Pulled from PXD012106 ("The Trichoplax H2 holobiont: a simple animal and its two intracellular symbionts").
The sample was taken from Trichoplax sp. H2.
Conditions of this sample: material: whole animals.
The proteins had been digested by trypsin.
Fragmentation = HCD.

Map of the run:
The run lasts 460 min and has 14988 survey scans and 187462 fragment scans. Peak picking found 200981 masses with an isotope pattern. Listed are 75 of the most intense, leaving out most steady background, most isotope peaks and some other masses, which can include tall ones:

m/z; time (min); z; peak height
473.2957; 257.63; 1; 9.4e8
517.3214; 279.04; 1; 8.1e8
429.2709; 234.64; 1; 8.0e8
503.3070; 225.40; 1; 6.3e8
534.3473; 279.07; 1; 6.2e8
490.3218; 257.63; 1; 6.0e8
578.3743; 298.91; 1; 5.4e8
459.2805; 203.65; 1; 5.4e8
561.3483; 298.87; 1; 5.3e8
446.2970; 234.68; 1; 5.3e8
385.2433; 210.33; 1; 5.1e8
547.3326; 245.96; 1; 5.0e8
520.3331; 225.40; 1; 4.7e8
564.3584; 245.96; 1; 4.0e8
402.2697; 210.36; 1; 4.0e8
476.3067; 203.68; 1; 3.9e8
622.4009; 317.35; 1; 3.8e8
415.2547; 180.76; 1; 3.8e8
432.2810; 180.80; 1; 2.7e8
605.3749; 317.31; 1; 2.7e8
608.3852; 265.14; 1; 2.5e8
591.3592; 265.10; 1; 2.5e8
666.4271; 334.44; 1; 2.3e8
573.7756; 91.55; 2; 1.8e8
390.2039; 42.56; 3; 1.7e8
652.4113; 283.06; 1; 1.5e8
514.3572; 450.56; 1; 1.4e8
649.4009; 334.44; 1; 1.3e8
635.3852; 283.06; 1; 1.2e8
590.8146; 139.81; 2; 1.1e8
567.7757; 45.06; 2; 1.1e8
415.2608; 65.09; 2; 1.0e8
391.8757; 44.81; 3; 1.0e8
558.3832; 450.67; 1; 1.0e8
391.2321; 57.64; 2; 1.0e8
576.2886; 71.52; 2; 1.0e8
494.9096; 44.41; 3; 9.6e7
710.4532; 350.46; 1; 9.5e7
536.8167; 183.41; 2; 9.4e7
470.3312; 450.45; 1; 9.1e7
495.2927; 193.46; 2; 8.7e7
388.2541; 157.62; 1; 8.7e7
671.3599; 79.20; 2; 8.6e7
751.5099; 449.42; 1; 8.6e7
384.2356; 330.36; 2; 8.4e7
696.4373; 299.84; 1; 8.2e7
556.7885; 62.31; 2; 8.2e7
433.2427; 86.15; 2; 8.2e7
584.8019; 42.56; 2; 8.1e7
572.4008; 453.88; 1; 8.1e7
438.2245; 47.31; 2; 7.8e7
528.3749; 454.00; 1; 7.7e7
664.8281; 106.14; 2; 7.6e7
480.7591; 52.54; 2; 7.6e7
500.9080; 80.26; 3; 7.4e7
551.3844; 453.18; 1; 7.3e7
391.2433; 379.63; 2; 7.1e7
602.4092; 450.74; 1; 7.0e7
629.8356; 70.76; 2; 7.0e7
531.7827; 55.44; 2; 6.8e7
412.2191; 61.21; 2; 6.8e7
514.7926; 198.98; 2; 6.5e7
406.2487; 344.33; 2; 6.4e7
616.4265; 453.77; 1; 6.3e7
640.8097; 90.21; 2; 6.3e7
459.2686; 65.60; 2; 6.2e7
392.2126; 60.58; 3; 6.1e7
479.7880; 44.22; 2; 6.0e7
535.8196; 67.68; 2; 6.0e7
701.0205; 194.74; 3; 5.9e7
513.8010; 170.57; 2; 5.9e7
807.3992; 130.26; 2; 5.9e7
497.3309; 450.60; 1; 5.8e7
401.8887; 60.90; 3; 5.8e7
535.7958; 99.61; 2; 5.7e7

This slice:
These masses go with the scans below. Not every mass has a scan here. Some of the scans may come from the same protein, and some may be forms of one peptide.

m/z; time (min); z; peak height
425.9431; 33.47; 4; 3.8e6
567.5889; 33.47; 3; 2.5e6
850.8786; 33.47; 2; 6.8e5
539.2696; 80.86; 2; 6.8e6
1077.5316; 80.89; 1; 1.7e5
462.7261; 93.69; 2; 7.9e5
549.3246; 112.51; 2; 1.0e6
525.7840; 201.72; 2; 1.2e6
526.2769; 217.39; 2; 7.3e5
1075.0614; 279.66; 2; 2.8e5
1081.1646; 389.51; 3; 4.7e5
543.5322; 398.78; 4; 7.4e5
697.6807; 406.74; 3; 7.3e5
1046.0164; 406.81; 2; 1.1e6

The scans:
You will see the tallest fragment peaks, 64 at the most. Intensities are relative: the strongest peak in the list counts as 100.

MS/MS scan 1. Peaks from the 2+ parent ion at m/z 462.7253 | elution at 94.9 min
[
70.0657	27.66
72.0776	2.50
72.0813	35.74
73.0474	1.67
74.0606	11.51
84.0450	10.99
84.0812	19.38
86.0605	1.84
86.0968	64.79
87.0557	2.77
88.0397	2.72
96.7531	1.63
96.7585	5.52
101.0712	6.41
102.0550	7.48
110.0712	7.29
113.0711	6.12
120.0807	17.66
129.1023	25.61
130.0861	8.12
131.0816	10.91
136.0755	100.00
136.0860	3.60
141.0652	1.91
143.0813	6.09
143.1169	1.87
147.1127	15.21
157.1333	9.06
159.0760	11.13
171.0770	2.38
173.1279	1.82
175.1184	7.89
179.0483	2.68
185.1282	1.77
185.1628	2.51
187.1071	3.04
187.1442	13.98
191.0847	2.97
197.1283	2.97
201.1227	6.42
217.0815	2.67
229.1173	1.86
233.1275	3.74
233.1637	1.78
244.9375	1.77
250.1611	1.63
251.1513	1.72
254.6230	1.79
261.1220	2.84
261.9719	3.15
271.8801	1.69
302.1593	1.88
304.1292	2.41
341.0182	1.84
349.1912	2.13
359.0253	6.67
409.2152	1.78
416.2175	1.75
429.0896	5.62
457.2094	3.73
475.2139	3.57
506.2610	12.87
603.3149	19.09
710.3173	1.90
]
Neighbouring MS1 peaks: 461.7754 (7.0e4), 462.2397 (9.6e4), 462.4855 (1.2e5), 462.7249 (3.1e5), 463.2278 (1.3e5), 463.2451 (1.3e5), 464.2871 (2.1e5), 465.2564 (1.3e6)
Explained peaks: 147.1127 -> y1 | 409.2152 -> y3 | 506.2610 -> y4 | 603.3149 -> y5 | 302.1593 -> y5^2 | 159.0760 -> b2 | 129.1023 -> y1-H2O | 130.0861 -> y1-NH3 | 141.0652 -> b2-H2O | 304.1292 -> b3-H2O | 131.0816 -> a2 | 233.1275 -> int YP-CO | 261.1220 -> int YP | 457.2094 -> int PPFD | 70.0657 -> immonium P | 74.0606 -> immonium T | 84.0812 -> immonium K-NH3 | 88.0397 -> immonium D | 120.0807 -> immonium F | 136.0755 -> immonium Y
Match: GTYPPFDK
Confidence: leaning, 75%

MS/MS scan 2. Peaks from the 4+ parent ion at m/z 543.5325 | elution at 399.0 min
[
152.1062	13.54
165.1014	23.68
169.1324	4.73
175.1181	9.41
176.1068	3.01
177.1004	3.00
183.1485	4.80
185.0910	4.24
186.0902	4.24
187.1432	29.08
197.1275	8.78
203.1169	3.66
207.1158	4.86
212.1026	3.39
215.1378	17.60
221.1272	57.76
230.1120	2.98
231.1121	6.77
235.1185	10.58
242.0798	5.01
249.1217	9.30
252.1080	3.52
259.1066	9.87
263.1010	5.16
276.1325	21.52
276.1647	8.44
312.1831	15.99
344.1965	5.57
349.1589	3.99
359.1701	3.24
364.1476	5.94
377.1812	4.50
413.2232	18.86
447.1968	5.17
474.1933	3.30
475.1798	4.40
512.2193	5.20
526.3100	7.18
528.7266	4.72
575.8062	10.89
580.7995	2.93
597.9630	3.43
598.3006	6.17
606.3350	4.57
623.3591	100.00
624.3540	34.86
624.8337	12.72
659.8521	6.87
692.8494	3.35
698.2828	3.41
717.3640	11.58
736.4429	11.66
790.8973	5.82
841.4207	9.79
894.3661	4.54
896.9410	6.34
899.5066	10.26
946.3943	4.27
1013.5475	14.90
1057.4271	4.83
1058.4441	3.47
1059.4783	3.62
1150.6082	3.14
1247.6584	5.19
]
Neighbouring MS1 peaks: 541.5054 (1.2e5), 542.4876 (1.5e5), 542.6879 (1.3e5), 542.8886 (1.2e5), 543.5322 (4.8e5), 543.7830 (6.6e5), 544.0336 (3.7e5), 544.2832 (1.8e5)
Explained peaks: 175.1181 -> y1 | 276.1647 -> y2 | 413.2232 -> y3 | 207.1158 -> y3^2 | 526.3100 -> y4 | 176.1068 -> y4^3 | 623.3591 -> y5 | 312.1831 -> y5^2 | 736.4429 -> y6 | 899.5066 -> y7 | 1013.5475 -> y8 | 1150.6082 -> y9 | 575.8062 -> y9^2 | 1247.6584 -> y10 | 659.8521 -> y11^2 | 717.3640 -> y12^2 | 790.8973 -> y13^2 | 841.4207 -> y14^2 | 215.1378 -> b2 | 606.3350 -> y5-NH3 | 896.9410 -> y15-NH3^2 | 197.1275 -> b2-H2O | 344.1965 -> b3-H2O | 187.1432 -> a2 | 212.1026 -> int QT-H2O | 221.1272 -> int TF-CO | 230.1120 -> int QT | 231.1121 -> int TF-H2O | 235.1185 -> int PH | 249.1217 -> int TF | 252.1080 -> int HN | 263.1010 -> int FD | 276.1325 -> int FQ | 349.1589 -> int PHN | 359.1701 -> int TFQ-H2O | 364.1476 -> int TFD | 377.1812 -> int TFQ | 512.2193 -> int PHNY
Match: LTFQTFDAPHNYIPLHTR
Confidence: confident, 99%

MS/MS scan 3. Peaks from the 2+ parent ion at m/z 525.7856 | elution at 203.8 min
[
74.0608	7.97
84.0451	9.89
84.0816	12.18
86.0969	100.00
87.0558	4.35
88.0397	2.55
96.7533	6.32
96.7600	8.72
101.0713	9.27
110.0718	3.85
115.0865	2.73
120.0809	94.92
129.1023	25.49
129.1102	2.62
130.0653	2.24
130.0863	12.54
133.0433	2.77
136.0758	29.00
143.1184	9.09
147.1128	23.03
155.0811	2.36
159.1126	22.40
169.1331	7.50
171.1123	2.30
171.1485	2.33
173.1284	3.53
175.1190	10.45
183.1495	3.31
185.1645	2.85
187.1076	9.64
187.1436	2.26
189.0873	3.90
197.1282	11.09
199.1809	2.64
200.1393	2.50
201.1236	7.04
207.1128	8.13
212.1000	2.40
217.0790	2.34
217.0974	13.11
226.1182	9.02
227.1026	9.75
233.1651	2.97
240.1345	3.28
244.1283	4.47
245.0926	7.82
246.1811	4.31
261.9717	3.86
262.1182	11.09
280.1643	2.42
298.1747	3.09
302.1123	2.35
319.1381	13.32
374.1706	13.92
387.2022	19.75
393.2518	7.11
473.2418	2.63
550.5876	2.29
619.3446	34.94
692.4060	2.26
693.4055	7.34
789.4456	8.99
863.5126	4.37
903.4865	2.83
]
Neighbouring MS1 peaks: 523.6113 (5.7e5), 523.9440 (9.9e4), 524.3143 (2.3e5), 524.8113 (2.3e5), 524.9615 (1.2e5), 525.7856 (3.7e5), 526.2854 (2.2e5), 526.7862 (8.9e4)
Explained peaks: 147.1128 -> y1 | 246.1811 -> y2 | 393.2518 -> y3 | 619.3446 -> y5 | 789.4456 -> y7 | 903.4865 -> y8 | 262.1182 -> b2 | 319.1381 -> b3 | 129.1023 -> y1-H2O | 130.0863 -> y1-NH3 | 245.0926 -> b2-NH3 | 302.1123 -> b3-NH3 | 143.1184 -> int GL-CO | 171.1123 -> int GL | 227.1026 -> int PE | 374.1706 -> int PEF | 473.2418 -> int PEFV | 84.0451 -> immonium E-H2O | 84.0816 -> immonium K-NH3 | 86.0969 -> immonium L/I | 87.0558 -> immonium N | 120.0809 -> immonium F
Match: FNGLPEFVK
Confidence: confident, 99%

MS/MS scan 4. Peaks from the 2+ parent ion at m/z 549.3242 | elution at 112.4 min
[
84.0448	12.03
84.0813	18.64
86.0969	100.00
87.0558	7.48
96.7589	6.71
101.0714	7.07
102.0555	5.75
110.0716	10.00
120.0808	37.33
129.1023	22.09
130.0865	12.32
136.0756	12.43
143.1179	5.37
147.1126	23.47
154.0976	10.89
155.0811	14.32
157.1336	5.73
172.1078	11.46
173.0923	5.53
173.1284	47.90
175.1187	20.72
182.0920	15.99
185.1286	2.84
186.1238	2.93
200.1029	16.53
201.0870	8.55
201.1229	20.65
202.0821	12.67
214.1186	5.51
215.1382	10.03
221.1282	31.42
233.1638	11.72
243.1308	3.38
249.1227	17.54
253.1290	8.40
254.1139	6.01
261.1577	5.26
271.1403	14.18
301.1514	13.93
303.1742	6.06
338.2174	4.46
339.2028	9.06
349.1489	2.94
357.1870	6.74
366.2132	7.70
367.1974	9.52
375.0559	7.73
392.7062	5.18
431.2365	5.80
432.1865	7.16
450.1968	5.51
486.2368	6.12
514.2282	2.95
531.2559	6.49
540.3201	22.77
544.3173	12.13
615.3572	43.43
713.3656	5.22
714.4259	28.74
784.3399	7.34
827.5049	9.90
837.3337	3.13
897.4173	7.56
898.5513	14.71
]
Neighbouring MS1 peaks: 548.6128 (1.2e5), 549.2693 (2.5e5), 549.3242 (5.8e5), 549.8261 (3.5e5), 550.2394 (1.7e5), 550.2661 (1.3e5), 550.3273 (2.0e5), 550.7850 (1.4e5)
Explained peaks: 175.1187 -> y1 | 303.1742 -> y2 | 431.2365 -> y3 | 544.3173 -> y4 | 615.3572 -> y5 | 714.4259 -> y6 | 827.5049 -> y7 | 898.5513 -> y8 | 200.1029 -> b2 | 271.1403 -> b3 | 182.0920 -> b2-H2O | 253.1290 -> b3-H2O | 254.1139 -> b3-NH3 | 366.2132 -> b4-H2O | 367.1974 -> b4-NH3 | 101.0714 -> a1 | 172.1078 -> a2 | 540.3201 -> prec-H2O^2 | 157.1336 -> int AL-CO | 185.1286 -> int AL | 84.0448 -> immonium Q-NH3 | 86.0969 -> immonium L/I
Match: QAALVALQQR
Confidence: confident, 99%

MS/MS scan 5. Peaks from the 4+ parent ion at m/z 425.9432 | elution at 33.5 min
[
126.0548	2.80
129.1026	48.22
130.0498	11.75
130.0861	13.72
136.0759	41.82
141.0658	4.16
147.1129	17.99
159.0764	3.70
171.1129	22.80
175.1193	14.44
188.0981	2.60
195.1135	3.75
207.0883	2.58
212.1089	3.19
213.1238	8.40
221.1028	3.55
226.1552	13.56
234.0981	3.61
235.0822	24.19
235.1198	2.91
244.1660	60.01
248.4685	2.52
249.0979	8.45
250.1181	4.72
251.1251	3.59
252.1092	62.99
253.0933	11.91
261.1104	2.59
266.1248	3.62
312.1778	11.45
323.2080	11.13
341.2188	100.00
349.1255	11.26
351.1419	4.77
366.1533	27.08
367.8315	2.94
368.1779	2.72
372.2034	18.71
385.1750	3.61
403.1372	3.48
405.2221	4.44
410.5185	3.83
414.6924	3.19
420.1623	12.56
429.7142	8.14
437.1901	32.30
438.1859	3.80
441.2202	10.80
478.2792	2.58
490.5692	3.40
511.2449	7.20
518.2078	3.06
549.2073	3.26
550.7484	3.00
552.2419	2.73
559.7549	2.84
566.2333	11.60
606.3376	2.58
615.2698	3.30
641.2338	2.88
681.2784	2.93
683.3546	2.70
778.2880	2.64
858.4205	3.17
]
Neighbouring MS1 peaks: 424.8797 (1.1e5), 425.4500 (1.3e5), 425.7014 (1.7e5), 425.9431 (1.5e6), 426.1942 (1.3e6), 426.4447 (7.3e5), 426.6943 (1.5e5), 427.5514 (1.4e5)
Explained peaks: 147.1129 -> y1 | 244.1660 -> y2 | 341.2188 -> y3 | 171.1129 -> y3^2 | 478.2792 -> y4 | 606.3376 -> y5 | 372.2034 -> y6^2 | 248.4685 -> y6^3 | 858.4205 -> y7 | 429.7142 -> y7^2 | 511.2449 -> y8^2 | 252.1092 -> b2 | 366.1533 -> b3 | 437.1901 -> b4 | 566.2333 -> b5 | 129.1026 -> y1-H2O | 130.0861 -> y1-NH3 | 226.1552 -> y2-H2O | 323.2080 -> y3-H2O | 559.7549 -> y9-NH3^2 | 234.0981 -> b2-H2O | 235.0822 -> b2-NH3 | 349.1255 -> b3-NH3 | 420.1623 -> b4-NH3 | 549.2073 -> b5-NH3 | 195.1135 -> int PP | 235.1198 -> int HP | 253.0933 -> int DH | 266.1248 -> int HQ | 518.2078 -> int DHQH | 136.0759 -> immonium Y
Match: NHNAENYDHQHPPK
Confidence: confident, 99%

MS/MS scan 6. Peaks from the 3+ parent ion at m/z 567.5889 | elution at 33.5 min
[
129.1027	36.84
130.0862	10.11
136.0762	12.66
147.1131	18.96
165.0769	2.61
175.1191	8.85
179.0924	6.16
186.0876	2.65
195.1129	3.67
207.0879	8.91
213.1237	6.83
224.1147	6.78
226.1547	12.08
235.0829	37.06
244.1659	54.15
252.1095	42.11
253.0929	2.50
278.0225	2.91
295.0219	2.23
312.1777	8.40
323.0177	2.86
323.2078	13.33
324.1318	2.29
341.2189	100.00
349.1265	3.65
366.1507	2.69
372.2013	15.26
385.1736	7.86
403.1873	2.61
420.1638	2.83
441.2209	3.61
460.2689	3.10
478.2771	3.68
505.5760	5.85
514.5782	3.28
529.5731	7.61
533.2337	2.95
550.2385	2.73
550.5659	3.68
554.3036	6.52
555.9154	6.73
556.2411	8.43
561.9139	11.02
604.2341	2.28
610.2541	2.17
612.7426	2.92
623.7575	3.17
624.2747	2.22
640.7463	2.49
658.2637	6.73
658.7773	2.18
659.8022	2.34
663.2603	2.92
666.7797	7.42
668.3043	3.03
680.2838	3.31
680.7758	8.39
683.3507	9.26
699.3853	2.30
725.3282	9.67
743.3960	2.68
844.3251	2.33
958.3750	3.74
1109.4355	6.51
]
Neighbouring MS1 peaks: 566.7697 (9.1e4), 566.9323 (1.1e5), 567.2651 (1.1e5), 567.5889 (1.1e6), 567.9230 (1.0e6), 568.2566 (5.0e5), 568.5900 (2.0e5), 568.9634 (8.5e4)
Same neutral mass as scan 5, at another charge and at about the same time. Shared peaks include that scan's b2, b3, y1, y2, y3, y4 and y6^2.
Explained peaks: 147.1131 -> y1 | 244.1659 -> y2 | 341.2189 -> y3 | 478.2771 -> y4 | 743.3960 -> y6 | 372.2013 -> y6^2 | 668.3043 -> y11^2 | 725.3282 -> y12^2 | 529.5731 -> y13^3 | 252.1095 -> b2 | 366.1507 -> b3 | 958.3750 -> b8 | 680.7758 -> b11^2 | 129.1027 -> y1-H2O | 130.0862 -> y1-NH3 | 226.1547 -> y2-H2O | 323.2078 -> y3-H2O | 460.2689 -> y4-H2O | 624.2747 -> y10-NH3^2 | 235.0829 -> b2-NH3 | 349.1265 -> b3-NH3 | 420.1638 -> b4-NH3 | 224.1147 -> a2 | 561.9139 -> prec-NH3^3 | 186.0876 -> int NA | 195.1129 -> int PP | 253.0929 -> int DH | 403.1873 -> int HQH | 136.0762 -> immonium Y
Match: NHNAENYDHQHPPK
Confidence: confident, 99%

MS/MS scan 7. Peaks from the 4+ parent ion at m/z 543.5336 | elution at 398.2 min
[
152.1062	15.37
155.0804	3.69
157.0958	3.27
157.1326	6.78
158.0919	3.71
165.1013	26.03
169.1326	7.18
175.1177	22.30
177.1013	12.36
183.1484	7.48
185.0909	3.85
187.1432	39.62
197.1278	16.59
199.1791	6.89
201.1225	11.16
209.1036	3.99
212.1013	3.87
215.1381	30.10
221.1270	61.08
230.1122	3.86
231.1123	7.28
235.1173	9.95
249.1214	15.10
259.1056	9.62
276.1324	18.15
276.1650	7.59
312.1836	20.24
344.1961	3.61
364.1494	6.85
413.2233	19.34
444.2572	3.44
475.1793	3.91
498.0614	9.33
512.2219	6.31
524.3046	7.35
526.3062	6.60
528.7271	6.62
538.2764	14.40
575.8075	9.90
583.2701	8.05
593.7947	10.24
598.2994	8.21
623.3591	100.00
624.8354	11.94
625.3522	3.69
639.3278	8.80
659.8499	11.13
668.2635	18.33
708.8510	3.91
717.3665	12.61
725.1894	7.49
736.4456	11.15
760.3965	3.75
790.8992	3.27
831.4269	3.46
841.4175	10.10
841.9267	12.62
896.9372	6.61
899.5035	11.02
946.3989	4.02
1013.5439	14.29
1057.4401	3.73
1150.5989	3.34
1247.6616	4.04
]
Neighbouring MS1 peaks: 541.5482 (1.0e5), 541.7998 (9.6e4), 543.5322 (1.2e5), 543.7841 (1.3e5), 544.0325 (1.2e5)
The same precursor as scan 2. The peaks in common include scan 2's y8, y9, y9^2, y10, y11^2, y12^2, y13^2 and y14^2.
Explained peaks: 175.1177 -> y1 | 276.1650 -> y2 | 413.2233 -> y3 | 526.3062 -> y4 | 623.3591 -> y5 | 312.1836 -> y5^2 | 736.4456 -> y6 | 899.5035 -> y7 | 1013.5439 -> y8 | 1150.5989 -> y9 | 575.8075 -> y9^2 | 1247.6616 -> y10 | 659.8499 -> y11^2 | 717.3665 -> y12^2 | 790.8992 -> y13^2 | 841.4175 -> y14^2 | 215.1381 -> b2 | 158.0919 -> y1-NH3 | 708.8510 -> y12-NH3^2 | 896.9372 -> y15-NH3^2 | 197.1278 -> b2-H2O | 344.1961 -> b3-H2O | 187.1432 -> a2 | 212.1013 -> int QT-H2O | 221.1270 -> int TF-CO | 230.1122 -> int QT | 231.1123 -> int TF-H2O | 235.1173 -> int PH | 249.1214 -> int TF | 276.1324 -> int FQ | 364.1494 -> int TFD | 512.2219 -> int PHNY | 841.9267 -> y14^2 M+1
Match: LTFQTFDAPHNYIPLHTR
Confidence: confident, 99%

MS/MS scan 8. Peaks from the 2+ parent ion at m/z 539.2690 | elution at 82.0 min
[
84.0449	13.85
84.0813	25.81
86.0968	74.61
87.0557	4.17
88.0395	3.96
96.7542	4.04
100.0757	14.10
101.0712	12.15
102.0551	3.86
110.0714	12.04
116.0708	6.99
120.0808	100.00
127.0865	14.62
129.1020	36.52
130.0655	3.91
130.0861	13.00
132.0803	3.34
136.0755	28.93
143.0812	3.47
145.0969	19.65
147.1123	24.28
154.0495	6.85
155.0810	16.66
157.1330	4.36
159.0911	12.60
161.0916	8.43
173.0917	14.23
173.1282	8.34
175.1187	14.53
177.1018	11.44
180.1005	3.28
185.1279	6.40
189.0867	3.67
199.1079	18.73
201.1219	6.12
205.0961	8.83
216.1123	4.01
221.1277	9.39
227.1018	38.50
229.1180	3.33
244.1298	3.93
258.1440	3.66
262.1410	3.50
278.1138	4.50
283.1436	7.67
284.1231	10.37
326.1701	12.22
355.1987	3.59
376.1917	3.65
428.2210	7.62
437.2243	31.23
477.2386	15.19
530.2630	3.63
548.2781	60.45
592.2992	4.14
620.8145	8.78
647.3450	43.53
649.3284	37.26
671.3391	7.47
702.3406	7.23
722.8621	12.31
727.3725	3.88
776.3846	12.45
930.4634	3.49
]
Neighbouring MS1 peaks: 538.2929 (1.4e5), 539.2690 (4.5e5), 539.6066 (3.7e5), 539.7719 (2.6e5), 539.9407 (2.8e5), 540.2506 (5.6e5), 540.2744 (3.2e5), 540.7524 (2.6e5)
Explained peaks: 175.1187 -> y1 | 376.1917 -> y3 | 477.2386 -> y4 | 548.2781 -> y5 | 647.3450 -> y6 | 776.3846 -> y7 | 437.2243 -> y8^2 | 930.4634 -> y9 | 205.0961 -> b2 | 530.2630 -> b5 | 702.3406 -> b7 | 428.2210 -> y8-H2O^2 | 177.1018 -> a2 | 284.1231 -> int GPE | 326.1701 -> int PEV | 84.0449 -> immonium E-H2O | 87.0557 -> immonium N | 102.0551 -> immonium E | 120.0808 -> immonium F
Match: FGPEVATNSR
Confidence: confident, 99%

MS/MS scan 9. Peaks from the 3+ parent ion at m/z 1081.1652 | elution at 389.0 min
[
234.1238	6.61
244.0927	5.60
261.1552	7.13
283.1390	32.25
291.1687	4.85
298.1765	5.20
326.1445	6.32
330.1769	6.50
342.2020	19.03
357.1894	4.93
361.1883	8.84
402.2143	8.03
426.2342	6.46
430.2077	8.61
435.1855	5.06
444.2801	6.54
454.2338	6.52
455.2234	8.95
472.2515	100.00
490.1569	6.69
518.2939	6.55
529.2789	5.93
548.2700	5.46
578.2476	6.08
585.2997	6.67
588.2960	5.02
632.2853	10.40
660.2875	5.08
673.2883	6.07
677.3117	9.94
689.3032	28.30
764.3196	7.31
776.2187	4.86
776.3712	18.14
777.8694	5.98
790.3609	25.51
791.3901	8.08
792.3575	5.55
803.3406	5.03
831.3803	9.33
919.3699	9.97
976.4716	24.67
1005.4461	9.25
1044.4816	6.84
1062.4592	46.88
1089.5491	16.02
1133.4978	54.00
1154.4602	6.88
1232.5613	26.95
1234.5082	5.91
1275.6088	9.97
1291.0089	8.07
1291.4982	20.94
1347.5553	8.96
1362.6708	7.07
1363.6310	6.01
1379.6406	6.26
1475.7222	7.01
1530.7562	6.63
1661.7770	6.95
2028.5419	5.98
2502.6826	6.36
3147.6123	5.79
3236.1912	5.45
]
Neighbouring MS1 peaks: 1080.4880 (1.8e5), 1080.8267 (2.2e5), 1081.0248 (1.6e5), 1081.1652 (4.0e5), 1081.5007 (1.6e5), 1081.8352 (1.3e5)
Explained peaks: 261.1552 -> y2 | 472.2515 -> y4 | 632.2853 -> y5 | 689.3032 -> y6 | 790.3609 -> y7 | 1005.4461 -> y9 | 1062.4592 -> y10 | 1133.4978 -> y11 | 1232.5613 -> y12 | 1379.6406 -> y13 | 1661.7770 -> y16 | 831.3803 -> y16^2 | 342.2020 -> b3 | 677.3117 -> b6 | 976.4716 -> b8 | 1089.5491 -> b9 | 357.1894 -> y3-H2O | 455.2234 -> y4-NH3 | 244.0927 -> int NE | 283.1390 -> int PAN | 326.1445 -> int PNN | 361.1883 -> int NFV | 430.2077 -> int PANF | 490.1569 -> int DMNE | 529.2789 -> int PANFV
Match: VIEYDGLWIDMNEPANFVAGSQTGC(cam)PNNK with an M+2 precursor
Confidence: fairly confident, 95%

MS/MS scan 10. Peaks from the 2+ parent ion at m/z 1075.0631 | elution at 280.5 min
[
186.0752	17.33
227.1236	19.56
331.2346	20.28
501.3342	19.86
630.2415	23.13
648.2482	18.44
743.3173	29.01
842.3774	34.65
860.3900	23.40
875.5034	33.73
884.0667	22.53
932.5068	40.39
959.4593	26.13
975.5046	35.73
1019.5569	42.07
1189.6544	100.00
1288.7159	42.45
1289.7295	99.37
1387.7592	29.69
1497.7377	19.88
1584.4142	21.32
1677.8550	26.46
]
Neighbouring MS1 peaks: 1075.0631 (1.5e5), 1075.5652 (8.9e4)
Explained peaks: none
Match: no peptide assigned

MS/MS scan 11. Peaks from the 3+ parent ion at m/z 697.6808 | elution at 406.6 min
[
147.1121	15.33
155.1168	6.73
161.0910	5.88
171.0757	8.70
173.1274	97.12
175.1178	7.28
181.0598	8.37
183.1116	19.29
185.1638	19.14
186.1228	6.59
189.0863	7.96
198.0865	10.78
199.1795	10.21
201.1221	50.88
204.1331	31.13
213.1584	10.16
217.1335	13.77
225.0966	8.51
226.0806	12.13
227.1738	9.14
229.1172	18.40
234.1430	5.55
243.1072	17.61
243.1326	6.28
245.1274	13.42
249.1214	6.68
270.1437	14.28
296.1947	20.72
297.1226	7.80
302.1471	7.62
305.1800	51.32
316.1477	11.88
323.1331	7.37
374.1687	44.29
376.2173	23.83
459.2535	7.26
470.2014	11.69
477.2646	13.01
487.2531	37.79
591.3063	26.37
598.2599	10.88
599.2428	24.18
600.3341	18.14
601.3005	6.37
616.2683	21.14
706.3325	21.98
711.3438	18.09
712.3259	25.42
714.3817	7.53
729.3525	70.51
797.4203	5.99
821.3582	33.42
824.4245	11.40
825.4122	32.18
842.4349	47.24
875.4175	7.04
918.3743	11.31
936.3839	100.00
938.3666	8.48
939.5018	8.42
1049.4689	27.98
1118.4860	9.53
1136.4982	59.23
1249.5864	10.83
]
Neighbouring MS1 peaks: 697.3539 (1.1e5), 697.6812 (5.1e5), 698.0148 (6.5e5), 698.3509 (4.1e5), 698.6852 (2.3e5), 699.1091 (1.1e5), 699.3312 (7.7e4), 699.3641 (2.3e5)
Explained peaks: 147.1121 -> y1 | 204.1331 -> y2 | 305.1800 -> y3 | 376.2173 -> y4 | 477.2646 -> y5 | 591.3063 -> y6 | 706.3325 -> y7 | 821.3582 -> y8 | 936.3839 -> y9 | 1049.4689 -> y10 | 1136.4982 -> y11 | 1249.5864 -> y12 | 243.1072 -> b2 | 616.2683 -> b5 | 729.3525 -> b6 | 842.4349 -> b7 | 186.1228 -> y2-H2O | 459.2535 -> y5-H2O | 918.3743 -> y9-H2O | 1118.4860 -> y11-H2O | 225.0966 -> b2-H2O | 226.0806 -> b2-NH3 | 323.1331 -> b3-NH3 | 470.2014 -> b4-NH3 | 598.2599 -> b5-H2O | 599.2428 -> b5-NH3 | 711.3438 -> b6-H2O | 712.3259 -> b6-NH3 | 824.4245 -> b7-H2O | 825.4122 -> b7-NH3 | 173.1274 -> int IS-CO | 183.1116 -> int IS-H2O | 199.1795 -> int LL-CO | 201.1221 -> int IS | 217.1335 -> int PF-CO | 227.1738 -> int LL | 229.1172 -> int LD | 243.1326 -> int EL | 245.1274 -> int PF | 316.1477 -> int SLD | 374.1687 -> int PFE | 487.2531 -> int PFEL | 600.3341 -> int PFELL
Match: QNPFELLISLDDDNTATGK
Confidence: confident, 99%

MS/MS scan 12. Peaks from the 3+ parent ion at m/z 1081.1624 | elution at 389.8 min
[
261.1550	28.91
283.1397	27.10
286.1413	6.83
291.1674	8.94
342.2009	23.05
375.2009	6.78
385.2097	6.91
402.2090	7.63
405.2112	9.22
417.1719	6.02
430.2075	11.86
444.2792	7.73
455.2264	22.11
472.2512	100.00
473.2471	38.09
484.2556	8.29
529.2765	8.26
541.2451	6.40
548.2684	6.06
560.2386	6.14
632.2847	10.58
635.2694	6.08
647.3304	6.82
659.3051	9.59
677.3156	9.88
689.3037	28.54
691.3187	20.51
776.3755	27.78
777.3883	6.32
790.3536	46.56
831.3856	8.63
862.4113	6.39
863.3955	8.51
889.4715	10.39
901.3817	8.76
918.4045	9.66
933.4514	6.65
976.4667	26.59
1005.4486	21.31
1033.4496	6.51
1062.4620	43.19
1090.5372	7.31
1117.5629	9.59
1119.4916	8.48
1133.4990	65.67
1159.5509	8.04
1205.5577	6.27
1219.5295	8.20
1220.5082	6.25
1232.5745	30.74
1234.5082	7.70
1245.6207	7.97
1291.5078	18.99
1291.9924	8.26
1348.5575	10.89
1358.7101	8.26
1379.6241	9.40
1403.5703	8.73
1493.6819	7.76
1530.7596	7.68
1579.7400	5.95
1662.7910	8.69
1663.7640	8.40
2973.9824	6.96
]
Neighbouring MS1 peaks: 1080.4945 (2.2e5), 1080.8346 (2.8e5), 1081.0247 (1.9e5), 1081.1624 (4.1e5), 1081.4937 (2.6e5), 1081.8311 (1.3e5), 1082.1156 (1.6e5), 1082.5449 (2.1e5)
Explained peaks: 261.1550 -> y2 | 375.2009 -> y3 | 472.2512 -> y4 | 632.2847 -> y5 | 689.3037 -> y6 | 790.3536 -> y7 | 918.4045 -> y8 | 1005.4486 -> y9 | 1062.4620 -> y10 | 1133.4990 -> y11 | 1232.5745 -> y12 | 1379.6241 -> y13 | 1493.6819 -> y14 | 831.3856 -> y16^2 | 342.2009 -> b3 | 677.3156 -> b6 | 976.4667 -> b8 | 455.2264 -> y4-NH3 | 901.3817 -> y8-NH3 | 659.3051 -> b6-H2O | 283.1397 -> int PAN | 286.1413 -> int DGL | 430.2075 -> int PANF | 529.2765 -> int PANFV
Match: VIEYDGLWIDMNEPANFVAGSQTGC(cam)PNNK with an M+2 precursor
Confidence: tentative, 55%
Not ruled out: VIEYDGLWIDMN(deam)EPANFVAGSQTGC(cam)PNNK with an M+1 precursor, tentative, 45%

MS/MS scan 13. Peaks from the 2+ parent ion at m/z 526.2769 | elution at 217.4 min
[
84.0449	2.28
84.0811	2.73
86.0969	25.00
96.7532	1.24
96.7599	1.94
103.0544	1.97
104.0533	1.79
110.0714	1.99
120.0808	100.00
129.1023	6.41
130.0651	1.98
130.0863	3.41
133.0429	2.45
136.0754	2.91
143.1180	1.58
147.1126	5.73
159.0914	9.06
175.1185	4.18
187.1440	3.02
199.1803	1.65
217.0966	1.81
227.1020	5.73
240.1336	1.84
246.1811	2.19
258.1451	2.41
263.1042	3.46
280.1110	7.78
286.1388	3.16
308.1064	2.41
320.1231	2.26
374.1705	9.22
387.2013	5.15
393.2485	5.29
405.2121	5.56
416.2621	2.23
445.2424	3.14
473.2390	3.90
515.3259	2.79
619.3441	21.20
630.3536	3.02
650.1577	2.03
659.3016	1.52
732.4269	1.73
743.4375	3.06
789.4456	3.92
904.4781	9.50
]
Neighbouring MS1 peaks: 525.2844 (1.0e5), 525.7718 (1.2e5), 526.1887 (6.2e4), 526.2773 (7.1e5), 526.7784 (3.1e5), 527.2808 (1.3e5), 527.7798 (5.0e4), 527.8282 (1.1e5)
Relative to scan 3, the neutral mass is about 0.98 Da heavier. The peaks in common include scan 3's y1, y2, y3, y5 and y7. Moved by the same mass: scan 3's b2 to 263.1042, b3 to 320.1231, y8 to 904.4781.
Explained peaks: 147.1126 -> y1 | 246.1811 -> y2 | 393.2485 -> y3 | 619.3441 -> y5 | 732.4269 -> y6 | 789.4456 -> y7 | 904.4781 -> y8 | 263.1042 -> b2 | 320.1231 -> b3 | 659.3016 -> b6 | 129.1023 -> y1-H2O | 130.0863 -> y1-NH3 | 227.1020 -> int PE | 286.1388 -> int N(deam)GL | 374.1705 -> int PEF | 473.2390 -> int PEFV | 84.0449 -> immonium E-H2O | 84.0811 -> immonium K-NH3 | 86.0969 -> immonium L/I | 120.0808 -> immonium F
Match: FN(deam)GLPEFVK
Confidence: confident, 99%

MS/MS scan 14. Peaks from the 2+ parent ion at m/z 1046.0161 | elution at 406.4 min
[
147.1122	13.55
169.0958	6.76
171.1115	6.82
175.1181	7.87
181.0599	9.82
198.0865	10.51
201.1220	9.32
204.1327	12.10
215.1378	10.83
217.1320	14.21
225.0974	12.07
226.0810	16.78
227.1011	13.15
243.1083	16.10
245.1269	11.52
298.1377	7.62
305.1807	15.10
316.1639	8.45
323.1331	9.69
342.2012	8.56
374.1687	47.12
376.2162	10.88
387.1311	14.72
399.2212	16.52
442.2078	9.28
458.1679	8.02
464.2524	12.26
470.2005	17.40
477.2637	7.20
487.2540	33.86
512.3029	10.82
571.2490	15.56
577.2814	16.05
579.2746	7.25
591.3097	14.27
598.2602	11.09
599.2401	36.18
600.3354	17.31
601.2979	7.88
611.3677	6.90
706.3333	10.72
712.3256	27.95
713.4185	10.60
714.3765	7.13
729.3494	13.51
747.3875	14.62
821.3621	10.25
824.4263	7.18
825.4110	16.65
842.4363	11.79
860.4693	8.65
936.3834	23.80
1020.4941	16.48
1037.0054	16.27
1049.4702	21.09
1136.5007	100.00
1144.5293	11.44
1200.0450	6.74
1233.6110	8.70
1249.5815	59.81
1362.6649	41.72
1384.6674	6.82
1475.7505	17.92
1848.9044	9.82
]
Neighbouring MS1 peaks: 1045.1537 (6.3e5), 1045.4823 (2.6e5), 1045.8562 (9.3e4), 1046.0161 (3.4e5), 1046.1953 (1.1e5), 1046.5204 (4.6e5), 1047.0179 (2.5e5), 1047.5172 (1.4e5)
Same neutral mass as scan 11, at another charge and at about the same time. The peaks in common include that scan's y5, y6, y7, y8, y9, y10, y11 and y12.
Explained peaks: 147.1122 -> y1 | 204.1327 -> y2 | 305.1807 -> y3 | 376.2162 -> y4 | 477.2637 -> y5 | 591.3097 -> y6 | 706.3333 -> y7 | 821.3621 -> y8 | 936.3834 -> y9 | 1049.4702 -> y10 | 1136.5007 -> y11 | 1249.5815 -> y12 | 1362.6649 -> y13 | 1475.7505 -> y14 | 1848.9044 -> y17 | 243.1083 -> b2 | 729.3494 -> b6 | 842.4363 -> b7 | 225.0974 -> b2-H2O | 226.0810 -> b2-NH3 | 323.1331 -> b3-NH3 | 470.2005 -> b4-NH3 | 598.2602 -> b5-H2O | 599.2401 -> b5-NH3 | 712.3256 -> b6-NH3 | 824.4263 -> b7-H2O | 825.4110 -> b7-NH3 | 1037.0054 -> prec-H2O^2 | 201.1220 -> int IS | 217.1320 -> int PF-CO | 245.1269 -> int PF | 374.1687 -> int PFE | 487.2540 -> int PFEL | 600.3354 -> int PFELL | 713.4185 -> int PFELLI
Match: QNPFELLISLDDDNTATGK
Confidence: confident, 99%
Another precursor seems to contribute: AVIDLVESIEPESINYENVC(cam)LGITEEAK (3+), giving 171.1115 -> b2 | 399.2212 -> b4 | 512.3029 -> b5 | 577.2814 -> y5 | 747.3875 -> y7 | 860.4693 -> y8 | 1020.4941 -> y9 | 1233.6110 -> y11

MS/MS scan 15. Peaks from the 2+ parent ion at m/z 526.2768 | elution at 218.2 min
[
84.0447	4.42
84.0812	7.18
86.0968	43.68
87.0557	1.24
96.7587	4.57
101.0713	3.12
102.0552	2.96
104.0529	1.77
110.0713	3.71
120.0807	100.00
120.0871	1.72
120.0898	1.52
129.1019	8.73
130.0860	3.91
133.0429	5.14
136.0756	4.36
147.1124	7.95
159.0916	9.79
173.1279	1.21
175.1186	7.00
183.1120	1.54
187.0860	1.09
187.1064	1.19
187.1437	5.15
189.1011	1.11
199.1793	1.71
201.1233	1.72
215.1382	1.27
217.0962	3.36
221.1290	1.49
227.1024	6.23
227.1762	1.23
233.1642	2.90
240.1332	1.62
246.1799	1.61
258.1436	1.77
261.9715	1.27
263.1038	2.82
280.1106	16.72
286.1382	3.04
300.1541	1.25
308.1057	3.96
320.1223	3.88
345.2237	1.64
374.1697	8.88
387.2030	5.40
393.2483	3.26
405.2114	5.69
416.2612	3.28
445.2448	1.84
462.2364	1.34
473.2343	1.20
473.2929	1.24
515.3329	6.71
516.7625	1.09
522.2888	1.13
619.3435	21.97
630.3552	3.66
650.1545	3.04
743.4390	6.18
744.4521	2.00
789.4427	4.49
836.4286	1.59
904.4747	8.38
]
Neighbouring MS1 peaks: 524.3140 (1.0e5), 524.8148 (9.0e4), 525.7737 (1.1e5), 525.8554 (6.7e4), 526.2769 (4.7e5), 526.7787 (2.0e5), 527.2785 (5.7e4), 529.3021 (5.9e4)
Same precursor as scan 13. The peaks in common include scan 13's b2, b3, y1, y2, y3, y5, y7 and y8.
Explained peaks: 147.1124 -> y1 | 246.1799 -> y2 | 393.2483 -> y3 | 522.2888 -> y4 | 619.3435 -> y5 | 789.4427 -> y7 | 904.4747 -> y8 | 263.1038 -> b2 | 320.1223 -> b3 | 129.1019 -> y1-H2O | 130.0860 -> y1-NH3 | 227.1024 -> int PE | 286.1382 -> int N(deam)GL | 374.1697 -> int PEF | 473.2343 -> int PEFV | 84.0447 -> immonium E-H2O | 84.0812 -> immonium K-NH3 | 86.0968 -> immonium L/I | 102.0552 -> immonium E | 120.0807 -> immonium F
Match: FN(deam)GLPEFVK
Confidence: confident, 99%

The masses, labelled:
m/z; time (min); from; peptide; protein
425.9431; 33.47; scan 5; NHNAENYDHQHPPK; alpha-glucosidase (B3RWC1)
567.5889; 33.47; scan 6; NHNAENYDHQHPPK; alpha-glucosidase (B3RWC1)
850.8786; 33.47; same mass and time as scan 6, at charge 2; NHNAENYDHQHPPK; alpha-glucosidase (B3RWC1)
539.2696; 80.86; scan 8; FGPEVATNSR; alpha-glucosidase (B3RWC1)
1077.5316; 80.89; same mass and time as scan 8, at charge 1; FGPEVATNSR; alpha-glucosidase (B3RWC1)
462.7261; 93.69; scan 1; GTYPPFDK (uncertain); alpha-glucosidase (B3RWC1), if the peptide is right
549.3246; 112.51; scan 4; QAALVALQQR; Pericentriolar material 1 protein C-terminal domain-containing protein (B3SD46)
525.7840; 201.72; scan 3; FNGLPEFVK; alpha-glucosidase (B3RWC1)
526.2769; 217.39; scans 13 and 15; FN(deam)GLPEFVK; alpha-glucosidase (B3RWC1)
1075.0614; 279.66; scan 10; unlabelled; -
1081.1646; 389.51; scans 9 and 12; VIEYDGLWIDMNEPANFVAGSQTGC(cam)PNNK with an M+2 precursor; alpha-glucosidase (B3RWC1)
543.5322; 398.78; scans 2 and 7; LTFQTFDAPHNYIPLHTR; alpha-glucosidase (B3RWC1)
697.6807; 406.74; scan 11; QNPFELLISLDDDNTATGK; alpha-glucosidase (B3RWC1)
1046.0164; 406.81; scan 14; QNPFELLISLDDDNTATGK; alpha-glucosidase (B3RWC1)

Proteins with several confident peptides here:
- Scans 2, 3, 5, 6, 7, 8, 9, 11, 12, 13, 14 and 15: 6 peptides of alpha-glucosidase (TRIADDRAFT_10696, B3RWC1, Trichoplax adhaerens). These scans cover residues 295-303, 384-412, 549-572, 662-679 and 698-716 of its 725 residues. Scan 1 may belong here too.